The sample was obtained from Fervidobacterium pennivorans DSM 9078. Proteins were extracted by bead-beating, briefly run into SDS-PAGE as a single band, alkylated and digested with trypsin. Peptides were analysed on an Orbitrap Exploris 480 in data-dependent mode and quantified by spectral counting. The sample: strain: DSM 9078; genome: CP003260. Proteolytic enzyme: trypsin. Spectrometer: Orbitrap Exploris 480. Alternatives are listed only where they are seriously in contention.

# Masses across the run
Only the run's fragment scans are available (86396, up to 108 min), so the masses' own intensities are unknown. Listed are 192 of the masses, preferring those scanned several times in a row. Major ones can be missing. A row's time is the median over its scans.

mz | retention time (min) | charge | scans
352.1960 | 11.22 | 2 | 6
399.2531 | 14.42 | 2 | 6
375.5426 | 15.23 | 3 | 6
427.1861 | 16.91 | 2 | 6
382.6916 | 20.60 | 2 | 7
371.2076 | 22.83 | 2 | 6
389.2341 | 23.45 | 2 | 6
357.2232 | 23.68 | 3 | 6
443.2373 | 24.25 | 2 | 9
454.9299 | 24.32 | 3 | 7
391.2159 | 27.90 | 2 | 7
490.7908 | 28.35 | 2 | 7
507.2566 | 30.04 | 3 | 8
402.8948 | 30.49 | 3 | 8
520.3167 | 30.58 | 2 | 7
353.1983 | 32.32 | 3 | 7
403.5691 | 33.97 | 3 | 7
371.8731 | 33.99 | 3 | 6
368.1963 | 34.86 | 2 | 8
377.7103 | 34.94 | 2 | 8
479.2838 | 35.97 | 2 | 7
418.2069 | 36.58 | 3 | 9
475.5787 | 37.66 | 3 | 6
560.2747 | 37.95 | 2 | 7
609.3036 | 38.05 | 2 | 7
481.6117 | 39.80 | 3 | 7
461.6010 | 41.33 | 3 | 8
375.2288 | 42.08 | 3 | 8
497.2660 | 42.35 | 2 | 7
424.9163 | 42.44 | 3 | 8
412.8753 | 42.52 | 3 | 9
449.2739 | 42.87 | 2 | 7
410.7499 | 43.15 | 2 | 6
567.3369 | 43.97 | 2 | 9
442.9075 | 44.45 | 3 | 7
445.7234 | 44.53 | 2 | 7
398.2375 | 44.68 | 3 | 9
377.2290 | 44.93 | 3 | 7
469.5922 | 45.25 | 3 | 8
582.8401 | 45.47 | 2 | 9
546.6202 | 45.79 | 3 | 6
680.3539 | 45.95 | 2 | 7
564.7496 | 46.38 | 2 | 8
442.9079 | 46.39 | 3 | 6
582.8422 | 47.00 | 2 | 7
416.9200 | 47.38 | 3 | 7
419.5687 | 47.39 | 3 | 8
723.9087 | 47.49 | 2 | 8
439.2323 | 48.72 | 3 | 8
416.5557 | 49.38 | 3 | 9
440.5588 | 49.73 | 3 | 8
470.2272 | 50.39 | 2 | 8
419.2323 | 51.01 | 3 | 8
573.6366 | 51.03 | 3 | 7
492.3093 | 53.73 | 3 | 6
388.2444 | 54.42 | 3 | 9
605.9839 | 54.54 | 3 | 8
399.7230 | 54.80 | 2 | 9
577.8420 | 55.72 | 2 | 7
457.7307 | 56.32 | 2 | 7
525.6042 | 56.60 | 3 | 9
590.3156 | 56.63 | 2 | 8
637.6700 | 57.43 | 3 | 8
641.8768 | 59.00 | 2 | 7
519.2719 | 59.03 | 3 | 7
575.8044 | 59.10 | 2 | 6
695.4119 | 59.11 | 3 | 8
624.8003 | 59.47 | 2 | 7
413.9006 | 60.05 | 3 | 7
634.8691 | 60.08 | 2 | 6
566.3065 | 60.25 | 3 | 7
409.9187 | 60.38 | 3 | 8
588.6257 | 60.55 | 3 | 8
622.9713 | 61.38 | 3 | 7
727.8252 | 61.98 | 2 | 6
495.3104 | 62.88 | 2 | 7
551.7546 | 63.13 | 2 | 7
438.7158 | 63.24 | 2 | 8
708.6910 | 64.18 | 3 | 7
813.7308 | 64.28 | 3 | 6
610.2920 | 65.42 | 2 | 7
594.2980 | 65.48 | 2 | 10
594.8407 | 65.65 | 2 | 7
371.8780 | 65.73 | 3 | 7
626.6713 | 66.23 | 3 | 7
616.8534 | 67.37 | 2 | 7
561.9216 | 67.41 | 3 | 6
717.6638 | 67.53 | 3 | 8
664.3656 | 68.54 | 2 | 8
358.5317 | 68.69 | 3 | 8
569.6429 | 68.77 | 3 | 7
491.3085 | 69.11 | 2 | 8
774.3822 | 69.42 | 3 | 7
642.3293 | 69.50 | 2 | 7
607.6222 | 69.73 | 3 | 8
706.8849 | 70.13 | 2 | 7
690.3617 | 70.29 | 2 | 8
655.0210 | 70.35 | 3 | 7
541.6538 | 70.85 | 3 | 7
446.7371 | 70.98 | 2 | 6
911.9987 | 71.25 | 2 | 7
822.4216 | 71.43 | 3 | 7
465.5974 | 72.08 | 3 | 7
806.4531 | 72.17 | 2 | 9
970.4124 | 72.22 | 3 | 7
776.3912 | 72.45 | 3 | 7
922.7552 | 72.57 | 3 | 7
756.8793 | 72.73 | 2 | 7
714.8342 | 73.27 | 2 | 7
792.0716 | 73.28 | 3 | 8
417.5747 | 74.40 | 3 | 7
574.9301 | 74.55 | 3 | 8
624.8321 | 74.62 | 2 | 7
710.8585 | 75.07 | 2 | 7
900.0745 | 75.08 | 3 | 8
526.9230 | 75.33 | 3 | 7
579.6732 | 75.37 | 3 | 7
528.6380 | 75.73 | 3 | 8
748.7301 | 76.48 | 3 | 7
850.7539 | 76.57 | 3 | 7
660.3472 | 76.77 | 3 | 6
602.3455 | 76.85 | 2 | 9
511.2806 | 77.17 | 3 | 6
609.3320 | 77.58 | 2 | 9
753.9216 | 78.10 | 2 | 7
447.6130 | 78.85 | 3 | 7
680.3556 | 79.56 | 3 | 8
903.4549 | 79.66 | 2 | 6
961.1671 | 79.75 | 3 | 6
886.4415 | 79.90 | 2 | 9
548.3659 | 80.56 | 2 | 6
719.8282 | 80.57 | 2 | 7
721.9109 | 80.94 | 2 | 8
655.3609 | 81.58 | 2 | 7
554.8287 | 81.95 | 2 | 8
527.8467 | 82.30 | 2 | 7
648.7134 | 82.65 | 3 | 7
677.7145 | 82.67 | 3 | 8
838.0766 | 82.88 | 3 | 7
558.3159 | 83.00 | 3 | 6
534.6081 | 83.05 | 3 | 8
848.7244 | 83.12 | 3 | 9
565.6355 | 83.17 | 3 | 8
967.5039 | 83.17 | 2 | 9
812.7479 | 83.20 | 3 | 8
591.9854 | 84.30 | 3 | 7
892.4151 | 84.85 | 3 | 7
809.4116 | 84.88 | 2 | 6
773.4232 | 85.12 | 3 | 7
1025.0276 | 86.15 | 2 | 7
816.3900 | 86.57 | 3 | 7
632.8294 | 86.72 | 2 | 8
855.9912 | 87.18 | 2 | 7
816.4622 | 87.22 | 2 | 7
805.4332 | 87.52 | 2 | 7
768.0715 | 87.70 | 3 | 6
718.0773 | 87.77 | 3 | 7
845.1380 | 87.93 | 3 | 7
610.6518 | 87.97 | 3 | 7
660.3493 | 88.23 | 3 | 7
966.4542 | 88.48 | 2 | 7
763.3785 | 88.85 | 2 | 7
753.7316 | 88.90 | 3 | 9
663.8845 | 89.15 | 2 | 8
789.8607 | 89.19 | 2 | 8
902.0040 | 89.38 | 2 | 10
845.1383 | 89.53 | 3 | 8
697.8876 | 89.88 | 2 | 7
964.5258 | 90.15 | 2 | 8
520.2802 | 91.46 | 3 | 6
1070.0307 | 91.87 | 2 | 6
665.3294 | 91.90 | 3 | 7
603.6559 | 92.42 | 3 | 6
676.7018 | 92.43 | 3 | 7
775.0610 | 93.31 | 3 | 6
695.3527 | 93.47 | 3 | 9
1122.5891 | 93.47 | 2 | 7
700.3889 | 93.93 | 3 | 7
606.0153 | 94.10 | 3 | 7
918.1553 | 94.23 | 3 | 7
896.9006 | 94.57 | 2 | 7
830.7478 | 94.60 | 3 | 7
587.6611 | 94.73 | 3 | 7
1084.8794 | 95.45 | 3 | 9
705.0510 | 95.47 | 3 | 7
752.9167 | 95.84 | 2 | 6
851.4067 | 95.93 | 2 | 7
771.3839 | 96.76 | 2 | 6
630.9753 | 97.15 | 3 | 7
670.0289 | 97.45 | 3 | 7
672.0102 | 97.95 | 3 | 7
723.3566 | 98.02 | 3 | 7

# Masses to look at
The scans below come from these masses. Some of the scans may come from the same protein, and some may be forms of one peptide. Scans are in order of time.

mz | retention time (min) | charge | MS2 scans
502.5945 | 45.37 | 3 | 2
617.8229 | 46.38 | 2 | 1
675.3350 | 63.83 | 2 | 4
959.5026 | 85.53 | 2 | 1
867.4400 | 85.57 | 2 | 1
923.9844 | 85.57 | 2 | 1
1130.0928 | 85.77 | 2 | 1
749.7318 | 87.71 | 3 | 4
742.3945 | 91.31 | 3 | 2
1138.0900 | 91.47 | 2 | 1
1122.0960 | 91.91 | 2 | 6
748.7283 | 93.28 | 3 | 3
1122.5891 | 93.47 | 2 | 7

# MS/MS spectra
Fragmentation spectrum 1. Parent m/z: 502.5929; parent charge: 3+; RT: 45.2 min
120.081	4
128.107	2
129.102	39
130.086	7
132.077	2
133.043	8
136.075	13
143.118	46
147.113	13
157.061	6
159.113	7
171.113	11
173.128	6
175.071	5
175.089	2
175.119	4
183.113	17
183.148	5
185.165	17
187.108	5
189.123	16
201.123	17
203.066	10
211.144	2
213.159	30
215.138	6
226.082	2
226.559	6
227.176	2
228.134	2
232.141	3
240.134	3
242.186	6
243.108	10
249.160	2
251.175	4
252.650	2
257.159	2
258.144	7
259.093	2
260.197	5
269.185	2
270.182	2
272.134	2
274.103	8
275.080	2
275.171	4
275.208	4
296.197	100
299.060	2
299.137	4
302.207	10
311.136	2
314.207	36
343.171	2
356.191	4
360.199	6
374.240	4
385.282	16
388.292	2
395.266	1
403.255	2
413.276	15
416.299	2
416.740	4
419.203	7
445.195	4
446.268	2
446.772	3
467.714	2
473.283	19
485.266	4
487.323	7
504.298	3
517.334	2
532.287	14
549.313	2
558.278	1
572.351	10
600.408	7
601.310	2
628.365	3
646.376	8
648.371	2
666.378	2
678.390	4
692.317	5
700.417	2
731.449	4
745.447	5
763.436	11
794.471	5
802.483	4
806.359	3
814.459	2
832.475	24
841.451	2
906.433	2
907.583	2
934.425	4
What each peak is:
| m/z | ion |
|---|---|
| 175.119 | y1 +R |
| 232.141 | y2 +G |
| 360.199 | y3 +Q |
| 473.283 | y4 +L |
| 572.351 | y5 +V |
| 700.417 | y6 +Q |
| 814.459 | y7 +N |
| 272.134 | b2 +RD |
| 419.203 | b3 +F |
| 532.287 | b4 +I |
| 692.317 | b5 +C(+57.02) |
| 806.359 | b6 +N |
| 934.425 | b7 +Q |
| 467.714 | b7 2+ |
| 343.171 | y3-NH3 |
| 120.081 | imm F |
| 133.043 | imm C(cam) |
Match: RDFIC(+57.02)NQVLQGR 90%

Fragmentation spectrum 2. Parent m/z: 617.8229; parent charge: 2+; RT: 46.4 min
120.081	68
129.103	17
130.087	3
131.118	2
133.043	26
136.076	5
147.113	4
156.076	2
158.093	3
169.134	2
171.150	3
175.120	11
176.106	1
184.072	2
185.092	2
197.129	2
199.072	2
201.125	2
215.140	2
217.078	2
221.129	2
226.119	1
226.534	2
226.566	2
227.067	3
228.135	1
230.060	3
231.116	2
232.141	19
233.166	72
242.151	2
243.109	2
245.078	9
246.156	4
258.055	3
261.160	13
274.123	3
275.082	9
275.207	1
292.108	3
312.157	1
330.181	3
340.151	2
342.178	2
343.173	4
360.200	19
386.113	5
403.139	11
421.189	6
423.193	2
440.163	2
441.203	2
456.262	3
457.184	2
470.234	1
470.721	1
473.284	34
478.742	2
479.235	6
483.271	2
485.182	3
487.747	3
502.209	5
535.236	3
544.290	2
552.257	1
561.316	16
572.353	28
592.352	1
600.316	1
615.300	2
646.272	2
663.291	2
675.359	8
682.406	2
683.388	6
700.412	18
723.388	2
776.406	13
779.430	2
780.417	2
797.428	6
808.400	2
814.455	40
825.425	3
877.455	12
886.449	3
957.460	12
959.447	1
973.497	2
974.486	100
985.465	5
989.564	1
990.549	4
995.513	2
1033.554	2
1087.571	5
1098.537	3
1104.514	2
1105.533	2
Relative to scan 1, the neutral mass is about 271.13 Da lighter. The peaks in common include scan 1's y1, y2, y3, y4, y5, y6 and y7. Moved by the same mass: scan 1's b4 to 261.160 (b2 here), b5 to 421.189 (b3 here), b6 to 535.236 (b4 here), b7 to 663.291 (b5 here).
What each peak is:
| m/z | ion |
|---|---|
| 175.120 | y1 +R |
| 232.141 | y2 +G |
| 360.200 | y3 +Q |
| 473.284 | y4 +L |
| 572.353 | y5 +V |
| 700.412 | y6 +Q |
| 814.455 | y7 +N |
| 974.486 | y8 +C(+57.02) |
| 487.747 | y8 2+ |
| 1087.571 | y9 +I |
| 544.290 | y9 2+ |
| 261.160 | b2 +FI |
| 421.189 | b3 +C(+57.02) |
| 535.236 | b4 +N |
| 663.291 | b5 +Q |
| 158.093 | y1-NH3 |
| 343.173 | y3-NH3 |
| 456.262 | y4-NH3 |
| 683.388 | y6-NH3 |
| 797.428 | y7-NH3 |
| 957.460 | y8-NH3 |
| 479.235 | y8-NH3 2+ |
| 646.272 | b5-NH3 |
| 233.166 | a2 |
| 228.135 | int(QV) |
| 242.151 | int(LQ) |
| 243.109 | int(NQ) |
| 274.123 | int(IC(+57.02)) |
| 275.082 | int(C(+57.02)N) |
| 342.178 | int(NQV) |
| 403.139 | int(C(+57.02)NQ) |
| 502.209 | int(C(+57.02)NQV) |
| 120.081 | imm F |
| 133.043 | imm C(cam) |
Match: FIC(+57.02)NQVLQGR 99%

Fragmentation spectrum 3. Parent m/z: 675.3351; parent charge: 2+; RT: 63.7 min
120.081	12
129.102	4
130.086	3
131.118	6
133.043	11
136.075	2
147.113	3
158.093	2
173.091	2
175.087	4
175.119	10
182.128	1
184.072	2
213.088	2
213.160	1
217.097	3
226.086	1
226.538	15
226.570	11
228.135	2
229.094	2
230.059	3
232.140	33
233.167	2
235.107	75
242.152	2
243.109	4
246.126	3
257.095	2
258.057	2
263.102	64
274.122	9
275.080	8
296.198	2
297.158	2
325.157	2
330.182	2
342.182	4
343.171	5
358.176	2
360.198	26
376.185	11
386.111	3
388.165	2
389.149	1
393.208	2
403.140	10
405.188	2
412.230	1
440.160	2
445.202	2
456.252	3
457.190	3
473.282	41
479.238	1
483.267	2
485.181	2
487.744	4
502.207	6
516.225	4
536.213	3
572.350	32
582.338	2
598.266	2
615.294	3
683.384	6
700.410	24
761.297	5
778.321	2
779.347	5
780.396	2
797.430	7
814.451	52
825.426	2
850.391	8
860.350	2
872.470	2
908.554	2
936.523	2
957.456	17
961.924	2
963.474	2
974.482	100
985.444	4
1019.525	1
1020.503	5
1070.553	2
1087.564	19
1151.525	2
Relative to scan 2, this peptide measures about 115.02 Da heavier. Shared peaks include that scan's y3, y4, y5, y6, y7, y8, y8 2+ and y9. Moved by the same mass: that scan's b2 to 376.185 (b3 here), b3 to 536.213 (b4 here), b5 to 778.321 (b6 here).
What each peak is:
| m/z | ion |
|---|---|
| 175.119 | y1 +R |
| 232.140 | y2 +G |
| 360.198 | y3 +Q |
| 473.282 | y4 +L |
| 572.350 | y5 +V |
| 700.410 | y6 +Q |
| 814.451 | y7 +N |
| 974.482 | y8 +C(+57.02) |
| 487.744 | y8 2+ |
| 1087.564 | y9 +I |
| 263.102 | b2 +DF |
| 376.185 | b3 +I |
| 536.213 | b4 +C(+57.02) |
| 778.321 | b6 +NQ |
| 158.093 | y1-NH3 |
| 343.171 | y3-NH3 |
| 456.252 | y4-NH3 |
| 683.384 | y6-NH3 |
| 797.430 | y7-NH3 |
| 957.456 | y8-NH3 |
| 358.176 | b3-H2O |
| 761.297 | b6-NH3 |
| 235.107 | a2 |
| 213.160 | int(VL) |
| 228.135 | int(QV) |
| 242.152 | int(LQ) |
| 243.109 | int(NQ) |
| 246.126 | int(IC(+57.02)-CO) |
| 274.122 | int(IC(+57.02)) |
| 275.080 | int(C(+57.02)N) |
| 388.165 | int(IC(+57.02)N) |
| 403.140 | int(C(+57.02)NQ) |
| 502.207 | int(C(+57.02)NQV) |
| 516.225 | int(IC(+57.02)NQ) |
| 120.081 | imm F |
| 133.043 | imm C(cam) |
Match: DFIC(+57.02)NQVLQGR 99%
Likely co-fragmented peptide: AEMGLAMNEMVR (2+), giving b4 389.149, y6 779.347, y7 850.391, y8 963.474

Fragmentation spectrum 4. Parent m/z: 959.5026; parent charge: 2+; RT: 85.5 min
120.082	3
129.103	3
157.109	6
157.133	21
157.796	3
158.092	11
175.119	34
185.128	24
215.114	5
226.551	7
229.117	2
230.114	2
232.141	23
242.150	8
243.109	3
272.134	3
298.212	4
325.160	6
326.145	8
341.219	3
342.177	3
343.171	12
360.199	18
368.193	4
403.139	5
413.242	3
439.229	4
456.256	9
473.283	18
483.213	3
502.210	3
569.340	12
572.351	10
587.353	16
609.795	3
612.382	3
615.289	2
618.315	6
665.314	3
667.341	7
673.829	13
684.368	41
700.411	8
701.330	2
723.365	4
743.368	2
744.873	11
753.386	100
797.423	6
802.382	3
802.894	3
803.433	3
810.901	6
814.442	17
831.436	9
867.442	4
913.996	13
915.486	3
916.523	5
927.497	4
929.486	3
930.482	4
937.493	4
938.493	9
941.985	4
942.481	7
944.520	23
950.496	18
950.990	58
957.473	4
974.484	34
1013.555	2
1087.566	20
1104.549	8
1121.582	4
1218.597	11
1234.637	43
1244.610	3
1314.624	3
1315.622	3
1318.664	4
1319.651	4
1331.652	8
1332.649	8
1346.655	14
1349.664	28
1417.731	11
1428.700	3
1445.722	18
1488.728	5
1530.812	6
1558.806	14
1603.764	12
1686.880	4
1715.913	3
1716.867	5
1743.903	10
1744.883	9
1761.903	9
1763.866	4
Compared with scan 1, this peptide measures about 412.23 Da heavier. Shared peaks include scan 1's y1, y2, y3, y4, y5 and y6. Shifted by that mass: that scan's b2 to 684.368 (b6 here), b3 to 831.436 (b7 here), b4 to 944.520 (b8 here), b5 to 1104.549 (b9 here), b6 to 1218.597 (b10 here).
What each peak is:
| m/z | ion |
|---|---|
| 175.119 | y1 +R |
| 232.141 | y2 +G |
| 360.199 | y3 +Q |
| 473.283 | y4 +L |
| 572.351 | y5 +V |
| 700.411 | y6 +Q |
| 974.484 | y8 +C(+57.02)N |
| 1087.566 | y9 +I |
| 1234.637 | y10 +F |
| 1349.664 | y11 +D |
| 753.386 | y12 2+ +R |
| 810.901 | y13 2+ +D |
| 867.442 | y14 2+ +I |
| 185.128 | b2 +AL |
| 298.212 | b3 +I |
| 413.242 | b4 +D |
| 569.340 | b5 +R |
| 684.368 | b6 +D |
| 831.436 | b7 +F |
| 944.520 | b8 +I |
| 1104.549 | b9 +C(+57.02) |
| 1218.597 | b10 +N |
| 609.795 | b10 2+ |
| 1346.655 | b11 +Q |
| 673.829 | b11 2+ |
| 1445.722 | b12 +V |
| 723.365 | b12 2+ |
| 1558.806 | b13 +L |
| 157.109 | y1-H2O |
| 158.092 | y1-NH3 |
| 215.114 | y2-NH3 |
| 343.171 | y3-NH3 |
| 456.256 | y4-NH3 |
| 797.423 | y7-NH3 |
| 1331.652 | y11-H2O |
| 1332.649 | y11-NH3 |
| 1488.728 | y12-NH3 |
| 744.873 | y12-NH3 2+ |
| 1603.764 | y13-NH3 |
| 802.382 | y13-NH3 2+ |
| 667.341 | b6-NH3 |
| 927.497 | b8-NH3 |
| 665.314 | b11-NH3 2+ |
| 1428.700 | b12-NH3 |
| 157.133 | a2 |
| 916.523 | a8 |
| 1318.664 | a11 |
| 1417.731 | a12 |
| 1530.812 | a13 |
| 950.496 | parent-H2O 2+ |
| 950.990 | parent-NH3 2+ |
| 229.117 | int(ID) |
| 242.150 | int(LQ) |
| 243.109 | int(NQ) |
| 272.134 | int(DR) |
| 341.219 | int(QVL) |
| 342.177 | int(NQV) |
| 403.139 | int(C(+57.02)NQ) |
| 502.210 | int(C(+57.02)NQV) |
| 120.082 | imm F |
Match: ALIDRDFIC(+57.02)NQVLQGR 99%

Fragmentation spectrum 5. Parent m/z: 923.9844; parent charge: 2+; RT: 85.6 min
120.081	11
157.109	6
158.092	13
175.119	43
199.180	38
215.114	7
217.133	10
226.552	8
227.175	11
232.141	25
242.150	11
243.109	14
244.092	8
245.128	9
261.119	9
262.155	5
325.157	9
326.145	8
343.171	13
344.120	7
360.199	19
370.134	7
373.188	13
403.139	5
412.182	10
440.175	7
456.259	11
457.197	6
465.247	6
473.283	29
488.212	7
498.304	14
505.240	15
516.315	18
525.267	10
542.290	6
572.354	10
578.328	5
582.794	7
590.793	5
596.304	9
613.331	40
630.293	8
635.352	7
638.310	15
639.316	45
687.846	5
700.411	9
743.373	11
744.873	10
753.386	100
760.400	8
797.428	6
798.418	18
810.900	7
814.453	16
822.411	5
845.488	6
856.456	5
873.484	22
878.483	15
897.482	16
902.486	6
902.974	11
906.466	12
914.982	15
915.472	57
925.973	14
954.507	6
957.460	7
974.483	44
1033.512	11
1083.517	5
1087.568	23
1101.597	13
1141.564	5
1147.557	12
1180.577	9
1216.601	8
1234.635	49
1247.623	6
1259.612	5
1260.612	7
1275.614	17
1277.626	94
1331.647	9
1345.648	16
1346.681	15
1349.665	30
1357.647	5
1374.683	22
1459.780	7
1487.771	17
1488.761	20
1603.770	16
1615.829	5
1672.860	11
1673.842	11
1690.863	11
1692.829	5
Against scan 4, the neutral mass is about 71.04 Da lighter. Recurring here: scan 4's y5, y6, y8, y9, y10, y11, y12 2+ and y13 2+. Shifted by that mass: scan 4's b3 to 227.175 (b2 here), b5 to 498.304 (b4 here), b6 to 613.331 (b5 here), b7 to 760.400 (b6 here), b8 to 873.484 (b7 here).
What each peak is:
| m/z | ion |
|---|---|
| 175.119 | y1 +R |
| 232.141 | y2 +G |
| 360.199 | y3 +Q |
| 473.283 | y4 +L |
| 572.354 | y5 +V |
| 700.411 | y6 +Q |
| 814.453 | y7 +N |
| 974.483 | y8 +C(+57.02) |
| 1087.568 | y9 +I |
| 1234.635 | y10 +F |
| 1349.665 | y11 +D |
| 753.386 | y12 2+ +R |
| 810.900 | y13 2+ +D |
| 227.175 | b2 +LI |
| 498.304 | b4 +DR |
| 613.331 | b5 +D |
| 760.400 | b6 +F |
| 873.484 | b7 +I |
| 1033.512 | b8 +C(+57.02) |
| 1147.557 | b9 +N |
| 1275.614 | b10 +Q |
| 638.310 | b10 2+ |
| 1374.683 | b11 +V |
| 687.846 | b11 2+ |
| 1487.771 | b12 +L |
| 1615.829 | b13 +Q |
| 1672.860 | b14 +G |
| 157.109 | y1-H2O |
| 158.092 | y1-NH3 |
| 215.114 | y2-NH3 |
| 343.171 | y3-NH3 |
| 456.259 | y4-NH3 |
| 797.428 | y7-NH3 |
| 957.460 | y8-NH3 |
| 1331.647 | y11-H2O |
| 744.873 | y12-NH3 2+ |
| 1603.770 | y13-NH3 |
| 596.304 | b5-NH3 |
| 743.373 | b6-NH3 |
| 856.456 | b7-NH3 |
| 1357.647 | b11-NH3 |
| 199.180 | a2 |
| 845.488 | a7 |
| 1247.623 | a10 |
| 1346.681 | a11 |
| 1459.780 | a12 |
| 914.982 | parent-H2O 2+ |
| 915.472 | parent-NH3 2+ |
| 242.150 | int(LQ) |
| 243.109 | int(NQ) |
| 403.139 | int(C(+57.02)NQ) |
| 120.081 | imm F |
Match: LIDRDFIC(+57.02)NQVLQGR 99%

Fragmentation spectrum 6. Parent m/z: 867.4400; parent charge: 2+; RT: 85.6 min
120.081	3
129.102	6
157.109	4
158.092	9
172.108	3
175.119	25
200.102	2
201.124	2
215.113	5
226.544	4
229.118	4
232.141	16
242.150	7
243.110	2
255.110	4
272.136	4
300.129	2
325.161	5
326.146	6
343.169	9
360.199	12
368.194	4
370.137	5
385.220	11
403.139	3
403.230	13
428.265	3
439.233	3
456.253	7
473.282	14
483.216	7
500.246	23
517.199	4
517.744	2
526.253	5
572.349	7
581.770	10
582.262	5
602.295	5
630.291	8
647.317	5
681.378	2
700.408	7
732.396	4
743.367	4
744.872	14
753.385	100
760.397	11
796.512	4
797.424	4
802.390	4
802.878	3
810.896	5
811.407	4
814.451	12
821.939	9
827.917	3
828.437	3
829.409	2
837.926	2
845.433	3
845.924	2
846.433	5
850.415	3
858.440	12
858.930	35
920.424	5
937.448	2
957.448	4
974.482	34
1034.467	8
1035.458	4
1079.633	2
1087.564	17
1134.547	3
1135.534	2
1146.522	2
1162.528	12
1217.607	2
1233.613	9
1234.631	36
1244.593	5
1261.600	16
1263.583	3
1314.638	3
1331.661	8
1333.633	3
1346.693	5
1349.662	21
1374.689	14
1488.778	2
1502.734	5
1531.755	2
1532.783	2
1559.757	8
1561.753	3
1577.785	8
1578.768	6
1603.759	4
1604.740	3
Relative to scan 5, the neutral mass is about 113.09 Da lighter. Recurring here: scan 5's y6, y7, y8, y9, y10, y11, y12 2+ and y13 2+. Shifted by that mass: that scan's b4 to 385.220 (b3 here), b5 to 500.246 (b4 here), b6 to 647.317 (b5 here), b7 to 760.397 (b6 here), b8 to 920.424 (b7 here).
What each peak is:
| m/z | ion |
|---|---|
| 175.119 | y1 +R |
| 232.141 | y2 +G |
| 360.199 | y3 +Q |
| 473.282 | y4 +L |
| 572.349 | y5 +V |
| 700.408 | y6 +Q |
| 814.451 | y7 +N |
| 974.482 | y8 +C(+57.02) |
| 1087.564 | y9 +I |
| 1234.631 | y10 +F |
| 1349.662 | y11 +D |
| 753.385 | y12 2+ +R |
| 810.896 | y13 2+ +D |
| 229.118 | b2 +ID |
| 385.220 | b3 +R |
| 500.246 | b4 +D |
| 647.317 | b5 +F |
| 760.397 | b6 +I |
| 920.424 | b7 +C(+57.02) |
| 1034.467 | b8 +N |
| 517.744 | b8 2+ |
| 1162.528 | b9 +Q |
| 581.770 | b9 2+ |
| 1261.600 | b10 +V |
| 1374.689 | b11 +L |
| 1502.734 | b12 +Q |
| 1559.757 | b13 +G |
| 157.109 | y1-H2O |
| 158.092 | y1-NH3 |
| 215.113 | y2-NH3 |
| 343.169 | y3-NH3 |
| 456.253 | y4-NH3 |
| 797.424 | y7-NH3 |
| 957.448 | y8-NH3 |
| 1217.607 | y10-NH3 |
| 1331.661 | y11-H2O |
| 744.872 | y12-NH3 2+ |
| 1603.759 | y13-NH3 |
| 802.390 | y13-NH3 2+ |
| 368.194 | b3-NH3 |
| 483.216 | b4-NH3 |
| 630.291 | b5-NH3 |
| 743.367 | b6-NH3 |
| 201.124 | a2 |
| 1346.693 | a11 |
| 858.440 | parent-H2O 2+ |
| 858.930 | parent-NH3 2+ |
| 242.150 | int(LQ) |
| 243.110 | int(NQ) |
| 272.136 | int(DR) |
| 403.139 | int(C(+57.02)NQ) |
| 120.081 | imm F |
Match: IDRDFIC(+57.02)NQVLQGR 99%

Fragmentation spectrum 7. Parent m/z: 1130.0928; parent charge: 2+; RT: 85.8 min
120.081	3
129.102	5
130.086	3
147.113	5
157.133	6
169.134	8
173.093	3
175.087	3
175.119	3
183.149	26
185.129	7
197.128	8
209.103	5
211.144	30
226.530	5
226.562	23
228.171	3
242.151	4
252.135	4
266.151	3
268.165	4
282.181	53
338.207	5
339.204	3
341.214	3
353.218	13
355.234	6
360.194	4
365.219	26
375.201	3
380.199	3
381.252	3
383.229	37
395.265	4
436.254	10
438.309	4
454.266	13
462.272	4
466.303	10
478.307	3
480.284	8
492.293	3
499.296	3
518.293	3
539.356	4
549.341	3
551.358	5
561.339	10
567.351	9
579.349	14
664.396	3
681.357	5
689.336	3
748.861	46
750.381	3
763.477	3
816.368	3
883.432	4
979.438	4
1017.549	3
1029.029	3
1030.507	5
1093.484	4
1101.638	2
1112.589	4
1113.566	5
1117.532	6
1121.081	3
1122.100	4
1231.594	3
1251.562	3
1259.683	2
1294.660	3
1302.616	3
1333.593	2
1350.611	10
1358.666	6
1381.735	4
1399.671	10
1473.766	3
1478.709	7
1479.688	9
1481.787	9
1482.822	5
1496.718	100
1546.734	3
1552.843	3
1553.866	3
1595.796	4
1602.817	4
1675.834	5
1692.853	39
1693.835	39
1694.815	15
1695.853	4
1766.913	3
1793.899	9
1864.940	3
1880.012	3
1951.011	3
What each peak is:
| m/z | ion |
|---|---|
| 147.113 | y1 +K |
| 518.293 | y5 |
| 681.357 | y6 +Y |
| 883.432 | y7 +W(+15.99) |
| 1030.507 | y8 +F |
| 1117.532 | y9 +S |
| 1231.594 | y10 +N |
| 1302.616 | y11 +A |
| 1399.671 | y12 +P |
| 1496.718 | y13 +P |
| 748.861 | y13 2+ |
| 1595.796 | y14 +V |
| 1692.853 | y15 +P |
| 1793.899 | y16 +T |
| 1864.940 | y17 +A |
| 185.129 | b2 +AI |
| 282.181 | b3 +P |
| 395.265 | b4 +L |
| 466.303 | b5 +A |
| 567.351 | b6 +T |
| 664.396 | b7 +P |
| 763.477 | b8 +V |
| 129.102 | y1-H2O |
| 130.086 | y1-NH3 |
| 228.171 | y2-H2O |
| 1478.709 | y13-H2O |
| 1479.688 | y13-NH3 |
| 1675.834 | y15-NH3 |
| 1029.029 | y19-H2O 2+ |
| 549.341 | b6-H2O |
| 157.133 | a2 |
| 438.309 | a5 |
| 539.356 | a6 |
| 1121.081 | parent-H2O 2+ |
| 169.134 | int(PV-CO) |
| 173.093 | int(AT) |
| 183.149 | int(IP-CO) |
| 197.128 | int(PV) |
| 211.144 | int(IP) |
| 266.151 | int(PPA) |
| 365.219 | int(VPPA) |
| 383.229 | int(PLAT) |
| 462.272 | int(PVPPA) |
| 480.284 | int(PLATP) |
| 579.349 | int(PLATPV) |
| 120.081 | imm F |
Match: AIPLATPVPPANSFW(+15.99)YNSAVK 90%

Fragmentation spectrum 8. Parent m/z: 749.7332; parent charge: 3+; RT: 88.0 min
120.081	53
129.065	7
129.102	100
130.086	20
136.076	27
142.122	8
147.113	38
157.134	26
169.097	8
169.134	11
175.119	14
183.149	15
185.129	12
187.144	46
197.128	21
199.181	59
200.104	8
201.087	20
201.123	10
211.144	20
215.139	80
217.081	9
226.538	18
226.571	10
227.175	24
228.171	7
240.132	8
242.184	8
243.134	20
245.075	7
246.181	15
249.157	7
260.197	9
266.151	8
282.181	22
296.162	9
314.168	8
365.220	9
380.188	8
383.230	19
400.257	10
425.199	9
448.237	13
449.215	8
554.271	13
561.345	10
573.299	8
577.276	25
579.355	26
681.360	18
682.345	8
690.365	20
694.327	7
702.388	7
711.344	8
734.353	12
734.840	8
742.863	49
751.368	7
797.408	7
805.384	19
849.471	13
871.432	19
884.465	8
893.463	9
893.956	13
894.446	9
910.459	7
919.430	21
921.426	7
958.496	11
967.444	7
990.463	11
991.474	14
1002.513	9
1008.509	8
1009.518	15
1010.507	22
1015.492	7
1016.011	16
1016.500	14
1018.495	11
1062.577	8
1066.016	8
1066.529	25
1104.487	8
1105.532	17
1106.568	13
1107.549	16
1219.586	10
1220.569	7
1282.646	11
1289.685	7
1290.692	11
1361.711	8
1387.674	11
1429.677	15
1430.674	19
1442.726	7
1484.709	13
Compared with scan 7, the neutral mass is about 11.99 Da lighter. Shared peaks include that scan's b2, b3, y1 and y6. Moved by the same mass: scan 7's y7 to 871.432, y8 to 1018.495, y9 to 1105.532, y12 to 1387.674, y13 to 1484.709.
What each peak is:
| m/z | ion |
|---|---|
| 147.113 | y1 +K |
| 246.181 | y2 +V |
| 681.360 | y6 |
| 871.432 | y7 +W(+3.99) |
| 1018.495 | y8 +F |
| 1105.532 | y9 +S |
| 1387.674 | y12 +PAN |
| 1484.709 | y13 +P |
| 742.863 | y13 2+ |
| 185.129 | b2 +AI |
| 282.181 | b3 +P |
| 129.102 | y1-H2O |
| 130.086 | y1-NH3 |
| 228.171 | y2-H2O |
| 734.353 | y13-NH3 2+ |
| 157.134 | a2 |
| 266.151 | int(PPA) |
| 365.220 | int(VPPA) |
| 383.230 | int(PLAT) |
| 120.081 | imm F |
| 136.076 | imm Y |
Match: AIPLATPVPPANSFW(+3.99)YNSAVK 90%

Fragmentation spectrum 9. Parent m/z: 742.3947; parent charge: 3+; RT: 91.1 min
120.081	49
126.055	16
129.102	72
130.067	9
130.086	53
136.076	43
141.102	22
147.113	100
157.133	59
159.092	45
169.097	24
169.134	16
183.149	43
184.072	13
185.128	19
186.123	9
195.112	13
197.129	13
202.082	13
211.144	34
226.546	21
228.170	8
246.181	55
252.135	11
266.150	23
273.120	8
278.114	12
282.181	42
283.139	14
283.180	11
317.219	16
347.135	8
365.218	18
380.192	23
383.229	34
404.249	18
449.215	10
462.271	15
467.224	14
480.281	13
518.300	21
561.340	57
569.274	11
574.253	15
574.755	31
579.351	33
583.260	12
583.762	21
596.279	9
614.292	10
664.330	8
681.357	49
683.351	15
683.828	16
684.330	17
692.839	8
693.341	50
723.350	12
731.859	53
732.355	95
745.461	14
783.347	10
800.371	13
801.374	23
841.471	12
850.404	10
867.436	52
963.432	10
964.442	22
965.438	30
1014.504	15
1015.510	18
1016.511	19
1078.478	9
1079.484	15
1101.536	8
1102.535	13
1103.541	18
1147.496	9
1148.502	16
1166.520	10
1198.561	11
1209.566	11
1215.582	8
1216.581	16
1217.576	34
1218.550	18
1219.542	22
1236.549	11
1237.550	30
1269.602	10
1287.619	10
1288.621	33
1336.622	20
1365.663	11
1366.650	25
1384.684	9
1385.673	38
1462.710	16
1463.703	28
What each peak is: none
Match: unknown

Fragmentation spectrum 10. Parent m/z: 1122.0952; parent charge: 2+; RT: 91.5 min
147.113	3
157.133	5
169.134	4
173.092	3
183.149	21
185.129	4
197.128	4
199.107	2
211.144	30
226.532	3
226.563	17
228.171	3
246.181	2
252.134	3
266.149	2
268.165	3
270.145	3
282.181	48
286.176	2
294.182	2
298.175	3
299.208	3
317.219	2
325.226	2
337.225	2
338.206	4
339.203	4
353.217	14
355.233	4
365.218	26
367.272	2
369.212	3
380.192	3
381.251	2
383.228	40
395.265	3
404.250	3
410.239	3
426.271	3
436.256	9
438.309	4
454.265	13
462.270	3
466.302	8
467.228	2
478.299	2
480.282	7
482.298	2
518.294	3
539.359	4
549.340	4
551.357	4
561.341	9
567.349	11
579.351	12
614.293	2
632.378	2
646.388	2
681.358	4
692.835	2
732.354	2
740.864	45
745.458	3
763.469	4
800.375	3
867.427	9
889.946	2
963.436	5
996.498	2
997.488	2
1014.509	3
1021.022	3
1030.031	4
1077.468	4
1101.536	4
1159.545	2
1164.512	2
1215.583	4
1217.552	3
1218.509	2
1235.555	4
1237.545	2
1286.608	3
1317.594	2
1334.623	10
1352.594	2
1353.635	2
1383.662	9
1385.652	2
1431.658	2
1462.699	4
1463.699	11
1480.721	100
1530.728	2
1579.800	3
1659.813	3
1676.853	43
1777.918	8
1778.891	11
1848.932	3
Against scan 8, the neutral mass is about 4.00 Da lighter. Recurring here: that scan's b2, b3, y1, y2 and y6. Shifted by that mass: that scan's y7 to 867.427, y8 to 1014.509, y9 to 1101.536, y12 to 1383.662, y13 to 1480.721.
What each peak is:
| m/z | ion |
|---|---|
| 147.113 | y1 +K |
| 246.181 | y2 +V |
| 317.219 | y3 +A |
| 404.250 | y4 +S |
| 518.294 | y5 +N |
| 681.358 | y6 +Y |
| 867.427 | y7 +W |
| 1014.509 | y8 +F |
| 1101.536 | y9 +S |
| 1215.583 | y10 +N |
| 1286.608 | y11 +A |
| 1383.662 | y12 +P |
| 1480.721 | y13 +P |
| 740.864 | y13 2+ |
| 1579.800 | y14 +V |
| 1676.853 | y15 +P |
| 1777.918 | y16 +T |
| 1848.932 | y17 +A |
| 1030.031 | y19 2+ +PL |
| 185.129 | b2 +AI |
| 282.181 | b3 +P |
| 395.265 | b4 +L |
| 466.302 | b5 +A |
| 567.349 | b6 +T |
| 763.469 | b8 +PV |
| 228.171 | y2-H2O |
| 299.208 | y3-H2O |
| 996.498 | y8-H2O |
| 997.488 | y8-NH3 |
| 1462.699 | y13-H2O |
| 1463.699 | y13-NH3 |
| 732.354 | y13-NH3 2+ |
| 1659.813 | y15-NH3 |
| 1021.022 | y19-H2O 2+ |
| 549.340 | b6-H2O |
| 646.388 | b7-H2O |
| 745.458 | b8-H2O |
| 157.133 | a2 |
| 367.272 | a4 |
| 438.309 | a5 |
| 539.359 | a6 |
| 169.134 | int(PV-CO) |
| 173.092 | int(AT) |
| 183.149 | int(IP-CO) |
| 197.128 | int(PV) |
| 199.107 | int(TP) |
| 211.144 | int(IP) |
| 252.134 | int(ATP-H2O) |
| 266.149 | int(PPA) |
| 268.165 | int(LAT-H2O) |
| 270.145 | int(ATP) |
| 286.176 | int(LAT) |
| 294.182 | int(PVP) |
| 298.175 | int(TPV) |
| 365.218 | int(VPPA) |
| 369.212 | int(ATPV) |
| 380.192 | int(PPAN) |
| 383.228 | int(PLAT) |
| 462.270 | int(PVPPA) |
| 467.228 | int(PPANS) |
| 480.282 | int(PLATP) |
| 579.351 | int(PLATPV) |
| 614.293 | int(PPANSF) |
Match: AIPLATPVPPANSFWYNSAVK 99%

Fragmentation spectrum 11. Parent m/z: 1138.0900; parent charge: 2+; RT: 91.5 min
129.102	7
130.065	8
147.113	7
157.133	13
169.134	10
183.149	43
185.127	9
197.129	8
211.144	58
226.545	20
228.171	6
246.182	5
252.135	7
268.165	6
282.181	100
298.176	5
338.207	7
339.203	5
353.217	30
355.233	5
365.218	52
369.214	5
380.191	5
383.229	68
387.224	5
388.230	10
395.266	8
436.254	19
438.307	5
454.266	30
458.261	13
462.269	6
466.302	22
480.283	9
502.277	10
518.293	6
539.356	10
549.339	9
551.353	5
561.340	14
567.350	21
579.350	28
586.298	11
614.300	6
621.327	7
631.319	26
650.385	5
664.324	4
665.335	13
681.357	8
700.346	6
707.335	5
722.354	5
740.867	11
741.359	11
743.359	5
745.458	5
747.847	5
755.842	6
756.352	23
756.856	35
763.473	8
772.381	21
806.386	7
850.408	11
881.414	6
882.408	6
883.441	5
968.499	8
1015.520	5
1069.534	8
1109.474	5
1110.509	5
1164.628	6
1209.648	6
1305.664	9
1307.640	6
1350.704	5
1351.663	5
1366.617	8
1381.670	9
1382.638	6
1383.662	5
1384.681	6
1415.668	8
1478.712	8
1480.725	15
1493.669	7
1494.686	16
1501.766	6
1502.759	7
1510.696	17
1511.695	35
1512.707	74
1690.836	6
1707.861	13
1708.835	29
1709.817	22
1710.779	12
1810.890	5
Compared with scan 10, this peptide measures about 31.99 Da heavier. The peaks in common include that scan's b4, b5, b6, b8, y1, y2, y5 and y6. Shifted by that mass, divided by the ion's charge: scan 10's y12 to 1415.668, y13 to 1512.707, y13 2+ to 756.856, y15 to 1708.835.
What each peak is:
| m/z | ion |
|---|---|
| 147.113 | y1 +K |
| 246.182 | y2 +V |
| 518.293 | y5 +NSA |
| 681.357 | y6 +Y |
| 1415.668 | y12 |
| 1512.707 | y13 +P |
| 756.856 | y13 2+ |
| 806.386 | y14 2+ +V |
| 1708.835 | y15 +P |
| 185.127 | b2 +AI |
| 282.181 | b3 +P |
| 395.266 | b4 +L |
| 466.302 | b5 +A |
| 567.350 | b6 +T |
| 763.473 | b8 +PV |
| 129.102 | y1-H2O |
| 228.171 | y2-H2O |
| 387.224 | y4-NH3 |
| 664.324 | y6-NH3 |
| 881.414 | y7-H2O |
| 882.408 | y7-NH3 |
| 1494.686 | y13-H2O |
| 747.847 | y13-H2O 2+ |
| 1690.836 | y15-H2O |
| 549.339 | b6-H2O |
| 745.458 | b8-H2O |
| 157.133 | a2 |
| 438.307 | a5 |
| 539.356 | a6 |
| 298.176 | int(TPV) |
| 365.218 | int(VPPA) |
| 369.214 | int(ATPV) |
| 380.191 | int(PPAN) |
| 383.229 | int(PLAT) |
| 462.269 | int(PVPPA) |
| 480.283 | int(PLATP) |
| 579.350 | int(PLATPV) |
Match: AIPLATPVPPANSFW(+31.99)YNSAVK 80%; else another sequence or form 20%

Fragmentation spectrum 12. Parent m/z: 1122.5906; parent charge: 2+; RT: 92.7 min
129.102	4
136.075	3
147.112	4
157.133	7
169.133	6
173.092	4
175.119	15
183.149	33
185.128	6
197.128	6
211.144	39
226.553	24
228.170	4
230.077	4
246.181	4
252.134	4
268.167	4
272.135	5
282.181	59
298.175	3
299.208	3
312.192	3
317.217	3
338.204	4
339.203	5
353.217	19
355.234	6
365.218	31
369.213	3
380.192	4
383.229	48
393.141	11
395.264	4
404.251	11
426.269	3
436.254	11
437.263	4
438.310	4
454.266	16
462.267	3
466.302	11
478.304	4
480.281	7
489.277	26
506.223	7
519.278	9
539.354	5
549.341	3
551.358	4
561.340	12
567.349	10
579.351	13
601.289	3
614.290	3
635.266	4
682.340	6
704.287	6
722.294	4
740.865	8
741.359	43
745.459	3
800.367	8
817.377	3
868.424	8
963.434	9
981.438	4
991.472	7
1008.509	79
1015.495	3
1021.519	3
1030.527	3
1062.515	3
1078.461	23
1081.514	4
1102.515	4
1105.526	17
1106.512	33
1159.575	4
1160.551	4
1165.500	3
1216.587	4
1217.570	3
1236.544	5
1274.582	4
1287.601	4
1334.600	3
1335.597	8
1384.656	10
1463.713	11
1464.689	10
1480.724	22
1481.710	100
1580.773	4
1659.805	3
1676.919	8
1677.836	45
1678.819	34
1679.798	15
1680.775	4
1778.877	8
Relative to scan 10, the neutral mass is about 0.99 Da heavier. Recurring here: scan 10's b3, b4, b5, b6, y1, y2, y3 and y4. Shifted by that mass: that scan's y5 to 519.278, y6 to 682.340, y7 to 868.424, y8 to 1015.495, y9 to 1102.515.
What each peak is:
| m/z | ion |
|---|---|
| 147.112 | y1 +K |
| 246.181 | y2 +V |
| 317.217 | y3 +A |
| 404.251 | y4 +S |
| 519.278 | y5 +N(+0.98) |
| 682.340 | y6 +Y |
| 868.424 | y7 +W |
| 1015.495 | y8 +F |
| 1102.515 | y9 +S |
| 1287.601 | y11 +AN |
| 1384.656 | y12 +P |
| 1481.710 | y13 +P |
| 741.359 | y13 2+ |
| 1580.773 | y14 +V |
| 1677.836 | y15 +P |
| 1778.877 | y16 +T |
| 1030.527 | y19 2+ +PLA |
| 185.128 | b2 +AI |
| 282.181 | b3 +P |
| 395.264 | b4 +L |
| 466.302 | b5 +A |
| 567.349 | b6 +T |
| 129.102 | y1-H2O |
| 228.170 | y2-H2O |
| 299.208 | y3-H2O |
| 1463.713 | y13-H2O |
| 1464.689 | y13-NH3 |
| 1659.805 | y15-H2O |
| 1021.519 | y19-H2O 2+ |
| 549.341 | b6-H2O |
| 745.459 | b8-H2O |
| 157.133 | a2 |
| 438.310 | a5 |
| 539.354 | a6 |
| 298.175 | int(TPV) |
| 365.218 | int(VPPA) |
| 369.213 | int(ATPV) |
| 380.192 | int(PPAN) |
| 383.229 | int(PLAT) |
| 462.267 | int(PVPPA) |
| 480.281 | int(PLATP) |
| 579.351 | int(PLATPV) |
| 614.290 | int(PPANSF) |
| 136.075 | imm Y |
Match: AIPLATPVPPANSFWYN(+0.98)SAVK 99%

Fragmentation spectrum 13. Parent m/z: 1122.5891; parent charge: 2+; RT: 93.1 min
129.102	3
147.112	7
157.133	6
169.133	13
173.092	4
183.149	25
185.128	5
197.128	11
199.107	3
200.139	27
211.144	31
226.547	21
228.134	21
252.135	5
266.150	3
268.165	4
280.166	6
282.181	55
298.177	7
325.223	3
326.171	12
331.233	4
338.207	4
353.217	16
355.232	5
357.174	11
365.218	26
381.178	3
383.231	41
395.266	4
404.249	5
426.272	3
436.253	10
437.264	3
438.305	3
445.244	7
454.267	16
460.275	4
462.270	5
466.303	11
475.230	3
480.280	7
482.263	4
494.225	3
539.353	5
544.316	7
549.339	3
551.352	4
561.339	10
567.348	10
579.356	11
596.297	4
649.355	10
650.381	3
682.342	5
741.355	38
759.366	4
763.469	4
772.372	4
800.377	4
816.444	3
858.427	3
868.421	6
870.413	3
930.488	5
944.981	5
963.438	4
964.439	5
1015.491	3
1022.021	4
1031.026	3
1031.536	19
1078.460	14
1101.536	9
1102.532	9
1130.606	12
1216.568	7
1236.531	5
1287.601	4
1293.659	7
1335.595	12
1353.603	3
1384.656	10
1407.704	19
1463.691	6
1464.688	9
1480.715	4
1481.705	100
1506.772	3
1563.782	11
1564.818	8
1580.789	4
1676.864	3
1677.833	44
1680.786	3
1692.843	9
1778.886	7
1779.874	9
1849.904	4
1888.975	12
The same precursor as scan 12 and at about the same time. The peaks in common include that scan's y9, y11, y12, y13, y13 2+, y14, y15 and y16.
What each peak is:
| m/z | ion |
|---|---|
| 147.112 | y1 +K |
| 404.249 | y4 +SAV |
| 682.342 | y6 +YN(+0.98) |
| 868.421 | y7 +W |
| 1015.491 | y8 +F |
| 1102.532 | y9 +S |
| 1216.568 | y10 +N |
| 1287.601 | y11 +A |
| 1384.656 | y12 +P |
| 1481.705 | y13 +P |
| 741.355 | y13 2+ |
| 1580.789 | y14 +V |
| 1677.833 | y15 +P |
| 1778.886 | y16 +T |
| 1849.904 | y17 +A |
| 185.128 | b2 +AI |
| 282.181 | b3 +P |
| 395.266 | b4 +L |
| 466.303 | b5 +A |
| 567.348 | b6 +T |
| 763.469 | b8 +PV |
| 129.102 | y1-H2O |
| 1463.691 | y13-H2O |
| 1464.688 | y13-NH3 |
| 1022.021 | y19-NH3 2+ |
| 549.339 | b6-H2O |
| 157.133 | a2 |
| 438.305 | a5 |
| 539.353 | a6 |
| 266.150 | int(PPA) |
| 280.166 | int(TPV-H2O) |
| 298.177 | int(TPV) |
| 365.218 | int(VPPA) |
| 383.231 | int(PLAT) |
| 462.270 | int(PVPPA) |
| 480.280 | int(PLATP) |
Match: AIPLATPVPPANSFWYN(+0.98)SAVK 98%

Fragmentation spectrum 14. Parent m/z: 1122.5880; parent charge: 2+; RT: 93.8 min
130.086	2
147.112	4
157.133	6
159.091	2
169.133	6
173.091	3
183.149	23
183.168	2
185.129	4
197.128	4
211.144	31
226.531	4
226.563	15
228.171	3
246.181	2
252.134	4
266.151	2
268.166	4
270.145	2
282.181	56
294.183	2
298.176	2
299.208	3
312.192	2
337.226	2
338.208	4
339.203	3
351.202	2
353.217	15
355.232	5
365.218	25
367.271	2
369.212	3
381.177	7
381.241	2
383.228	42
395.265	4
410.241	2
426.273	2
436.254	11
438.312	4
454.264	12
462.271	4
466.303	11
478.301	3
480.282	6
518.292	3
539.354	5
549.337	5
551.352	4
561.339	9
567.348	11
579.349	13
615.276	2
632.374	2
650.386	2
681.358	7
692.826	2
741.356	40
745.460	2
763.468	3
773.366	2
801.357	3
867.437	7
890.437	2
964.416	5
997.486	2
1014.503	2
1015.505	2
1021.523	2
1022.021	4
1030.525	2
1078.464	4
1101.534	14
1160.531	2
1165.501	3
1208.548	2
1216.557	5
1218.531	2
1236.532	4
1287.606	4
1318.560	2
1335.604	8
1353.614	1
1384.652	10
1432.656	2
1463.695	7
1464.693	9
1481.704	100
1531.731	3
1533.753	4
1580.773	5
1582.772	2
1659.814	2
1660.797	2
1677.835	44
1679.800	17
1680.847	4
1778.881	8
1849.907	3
The same precursor as scan 13. A modification may sit on another residue here, which would move the fragments between the two sites. Shared peaks include that scan's y11, y12, y13, y13 2+, y14, y15, y16 and y17.
What each peak is:
| m/z | ion |
|---|---|
| 147.112 | y1 +K |
| 246.181 | y2 +V |
| 518.292 | y5 +NSA |
| 681.358 | y6 +Y |
| 867.437 | y7 +W |
| 1014.503 | y8 +F |
| 1101.534 | y9 +S |
| 1216.557 | y10 +N(+0.98) |
| 1287.606 | y11 +A |
| 1384.652 | y12 +P |
| 692.826 | y12 2+ |
| 1481.704 | y13 +P |
| 741.356 | y13 2+ |
| 1580.773 | y14 +V |
| 1677.835 | y15 +P |
| 1778.881 | y16 +T |
| 1849.907 | y17 +A |
| 1030.525 | y19 2+ +PL |
| 185.129 | b2 +AI |
| 282.181 | b3 +P |
| 395.265 | b4 +L |
| 466.303 | b5 +A |
| 567.348 | b6 +T |
| 763.468 | b8 +PV |
| 130.086 | y1-NH3 |
| 228.171 | y2-H2O |
| 299.208 | y3-H2O |
| 997.486 | y8-NH3 |
| 1463.695 | y13-H2O |
| 1464.693 | y13-NH3 |
| 1659.814 | y15-H2O |
| 1660.797 | y15-NH3 |
| 1021.523 | y19-H2O 2+ |
| 1022.021 | y19-NH3 2+ |
| 549.337 | b6-H2O |
| 745.460 | b8-H2O |
| 157.133 | a2 |
| 367.271 | a4 |
| 539.354 | a6 |
| 169.133 | int(PV-CO) |
| 173.091 | int(AT) |
| 183.149 | int(IP-CO) |
| 197.128 | int(PV) |
| 211.144 | int(IP) |
| 252.134 | int(ATP-H2O) |
| 266.151 | int(PPA) |
| 270.145 | int(ATP) |
| 294.183 | int(PVP) |
| 298.176 | int(TPV) |
| 365.218 | int(VPPA) |
| 369.212 | int(ATPV) |
| 381.177 | int(PPAN(+0.98)) |
| 383.228 | int(PLAT) |
| 462.271 | int(PVPPA) |
| 480.282 | int(PLATP) |
| 579.349 | int(PLATPV) |
| 615.276 | int(PPAN(+0.98)SF) |
| 159.091 | imm W |
| 1015.505 | y8 iso1 |
Match: AIPLATPVPPAN(+0.98)SFWYNSAVK 99%

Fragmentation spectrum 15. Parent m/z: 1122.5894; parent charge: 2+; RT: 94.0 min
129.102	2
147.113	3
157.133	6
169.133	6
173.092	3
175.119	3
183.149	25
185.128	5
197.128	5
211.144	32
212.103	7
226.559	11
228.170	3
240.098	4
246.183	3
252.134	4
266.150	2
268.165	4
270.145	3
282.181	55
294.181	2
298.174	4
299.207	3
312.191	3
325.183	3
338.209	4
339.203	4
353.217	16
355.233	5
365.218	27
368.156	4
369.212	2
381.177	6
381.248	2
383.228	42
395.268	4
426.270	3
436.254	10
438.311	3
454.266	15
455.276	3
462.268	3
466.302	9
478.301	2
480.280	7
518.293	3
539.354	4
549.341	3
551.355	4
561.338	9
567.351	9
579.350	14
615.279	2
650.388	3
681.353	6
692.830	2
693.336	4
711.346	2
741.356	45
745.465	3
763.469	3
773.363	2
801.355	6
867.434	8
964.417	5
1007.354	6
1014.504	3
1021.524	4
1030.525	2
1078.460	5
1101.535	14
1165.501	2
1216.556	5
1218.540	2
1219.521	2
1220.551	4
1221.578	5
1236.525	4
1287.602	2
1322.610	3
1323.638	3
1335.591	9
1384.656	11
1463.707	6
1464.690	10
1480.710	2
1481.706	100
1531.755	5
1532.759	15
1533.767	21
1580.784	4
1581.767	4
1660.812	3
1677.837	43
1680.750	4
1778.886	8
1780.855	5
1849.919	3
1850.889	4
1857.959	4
Same precursor as scan 13. A modification may sit on another residue here, which would move the fragments between the two sites. Shared peaks include scan 13's y11, y12, y13, y13 2+, y14, y15, y16 and y17.
What each peak is:
| m/z | ion |
|---|---|
| 147.113 | y1 +K |
| 246.183 | y2 +V |
| 518.293 | y5 +NSA |
| 681.353 | y6 +Y |
| 867.434 | y7 +W |
| 1014.504 | y8 +F |
| 1101.535 | y9 +S |
| 1216.556 | y10 +N(+0.98) |
| 1287.602 | y11 +A |
| 1384.656 | y12 +P |
| 692.830 | y12 2+ |
| 1481.706 | y13 +P |
| 741.356 | y13 2+ |
| 1580.784 | y14 +V |
| 1677.837 | y15 +P |
| 1778.886 | y16 +T |
| 1849.919 | y17 +A |
| 1030.525 | y19 2+ +PL |
| 185.128 | b2 +AI |
| 282.181 | b3 +P |
| 395.268 | b4 +L |
| 466.302 | b5 +A |
| 567.351 | b6 +T |
| 763.469 | b8 +PV |
| 129.102 | y1-H2O |
| 228.170 | y2-H2O |
| 299.207 | y3-H2O |
| 1463.707 | y13-H2O |
| 1464.690 | y13-NH3 |
| 1660.812 | y15-NH3 |
| 1021.524 | y19-H2O 2+ |
| 549.341 | b6-H2O |
| 745.465 | b8-H2O |
| 157.133 | a2 |
| 438.311 | a5 |
| 539.354 | a6 |
| 169.133 | int(PV-CO) |
| 173.092 | int(AT) |
| 183.149 | int(IP-CO) |
| 197.128 | int(PV) |
| 211.144 | int(IP) |
| 252.134 | int(ATP-H2O) |
| 266.150 | int(PPA) |
| 270.145 | int(ATP) |
| 294.181 | int(PVP) |
| 298.174 | int(TPV) |
| 365.218 | int(VPPA) |
| 369.212 | int(ATPV) |
| 381.177 | int(PPAN(+0.98)) |
| 383.228 | int(PLAT) |
| 462.268 | int(PVPPA) |
| 480.280 | int(PLATP) |
| 579.350 | int(PLATPV) |
| 615.279 | int(PPAN(+0.98)SF) |
Match: AIPLATPVPPAN(+0.98)SFWYNSAVK 99%

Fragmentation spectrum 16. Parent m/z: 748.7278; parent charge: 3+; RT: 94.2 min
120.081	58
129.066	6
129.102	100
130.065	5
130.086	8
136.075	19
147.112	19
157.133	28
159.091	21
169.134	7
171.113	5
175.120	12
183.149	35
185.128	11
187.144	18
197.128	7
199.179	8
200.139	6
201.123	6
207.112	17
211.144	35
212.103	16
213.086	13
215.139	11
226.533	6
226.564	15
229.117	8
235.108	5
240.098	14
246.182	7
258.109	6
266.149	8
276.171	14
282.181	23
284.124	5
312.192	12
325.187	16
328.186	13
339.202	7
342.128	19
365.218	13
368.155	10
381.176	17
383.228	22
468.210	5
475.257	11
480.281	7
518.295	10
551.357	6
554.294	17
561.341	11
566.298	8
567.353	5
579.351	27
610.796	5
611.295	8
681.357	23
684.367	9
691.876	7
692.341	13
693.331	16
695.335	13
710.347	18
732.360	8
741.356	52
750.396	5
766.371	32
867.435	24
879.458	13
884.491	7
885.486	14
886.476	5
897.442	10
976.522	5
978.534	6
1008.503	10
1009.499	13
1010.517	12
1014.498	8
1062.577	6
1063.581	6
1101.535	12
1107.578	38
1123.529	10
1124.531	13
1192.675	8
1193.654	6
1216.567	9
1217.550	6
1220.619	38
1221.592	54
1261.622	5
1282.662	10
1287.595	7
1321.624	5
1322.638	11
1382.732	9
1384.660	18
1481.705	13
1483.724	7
Same neutral mass as scan 14, in a different charge state and at about the same time. The peaks in common include scan 14's y7, y8, y9, y10, y11, y12, y13 and y13 2+.
What each peak is:
| m/z | ion |
|---|---|
| 147.112 | y1 +K |
| 246.182 | y2 +V |
| 518.295 | y5 +NSA |
| 681.357 | y6 +Y |
| 867.435 | y7 +W |
| 1014.498 | y8 +F |
| 1101.535 | y9 +S |
| 1216.567 | y10 +N(+0.98) |
| 1287.595 | y11 +A |
| 1384.660 | y12 +P |
| 1481.705 | y13 +P |
| 741.356 | y13 2+ |
| 185.128 | b2 +AI |
| 282.181 | b3 +P |
| 567.353 | b6 +LAT |
| 129.102 | y1-H2O |
| 130.086 | y1-NH3 |
| 732.360 | y13-H2O 2+ |
| 157.133 | a2 |
| 266.149 | int(PPA) |
| 284.124 | int(PAN(+0.98)) |
| 365.218 | int(VPPA) |
| 381.176 | int(PPAN(+0.98)) |
| 383.228 | int(PLAT) |
| 468.210 | int(PPAN(+0.98)S) |
| 480.281 | int(PLATP) |
| 579.351 | int(PLATPV) |
| 120.081 | imm F |
| 136.075 | imm Y |
| 159.091 | imm W |
Match: AIPLATPVPPAN(+0.98)SFWYNSAVK 99%

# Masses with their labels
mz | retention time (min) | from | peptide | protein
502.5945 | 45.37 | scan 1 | RDFIC(+57.02)NQVLQGR | ABC-type dipeptide transport system, periplasmic component (H9UDD8)
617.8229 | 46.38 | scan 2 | FIC(+57.02)NQVLQGR | ABC-type dipeptide transport system, periplasmic component (H9UDD8)
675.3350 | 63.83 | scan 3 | DFIC(+57.02)NQVLQGR | ABC-type dipeptide transport system, periplasmic component (H9UDD8)
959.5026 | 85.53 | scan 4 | ALIDRDFIC(+57.02)NQVLQGR | ABC-type dipeptide transport system, periplasmic component (H9UDD8)
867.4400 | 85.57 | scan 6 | IDRDFIC(+57.02)NQVLQGR | ABC-type dipeptide transport system, periplasmic component (H9UDD8)
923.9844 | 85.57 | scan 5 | LIDRDFIC(+57.02)NQVLQGR | ABC-type dipeptide transport system, periplasmic component (H9UDD8)
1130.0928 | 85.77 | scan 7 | AIPLATPVPPANSFW(+15.99)YNSAVK | ABC-type dipeptide transport system, periplasmic component (H9UDD8)
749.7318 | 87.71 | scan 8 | AIPLATPVPPANSFW(+3.99)YNSAVK | ABC-type dipeptide transport system, periplasmic component (H9UDD8)
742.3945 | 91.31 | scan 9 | not assigned | -
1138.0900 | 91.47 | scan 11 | AIPLATPVPPANSFW(+31.99)YNSAVK (uncertain) | ABC-type dipeptide transport system, periplasmic component (H9UDD8), if the peptide is right
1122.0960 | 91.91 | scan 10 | AIPLATPVPPANSFWYNSAVK | ABC-type dipeptide transport system, periplasmic component (H9UDD8)
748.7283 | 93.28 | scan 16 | AIPLATPVPPAN(+0.98)SFWYNSAVK | ABC-type dipeptide transport system, periplasmic component (H9UDD8)
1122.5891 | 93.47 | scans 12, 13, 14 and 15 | AIPLATPVPPANSFWYN(+0.98)SAVK | ABC-type dipeptide transport system, periplasmic component (H9UDD8)

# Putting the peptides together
- Scans 1, 2, 3, 4, 5, 6, 7, 8, 10, 12, 13, 14, 15 and 16: 7 peptides of ABC-type dipeptide transport system, periplasmic component (Ferpe_1462, H9UDD8). These scans cover residues 344-380 of its 604 residues. Scan 11 may belong here too.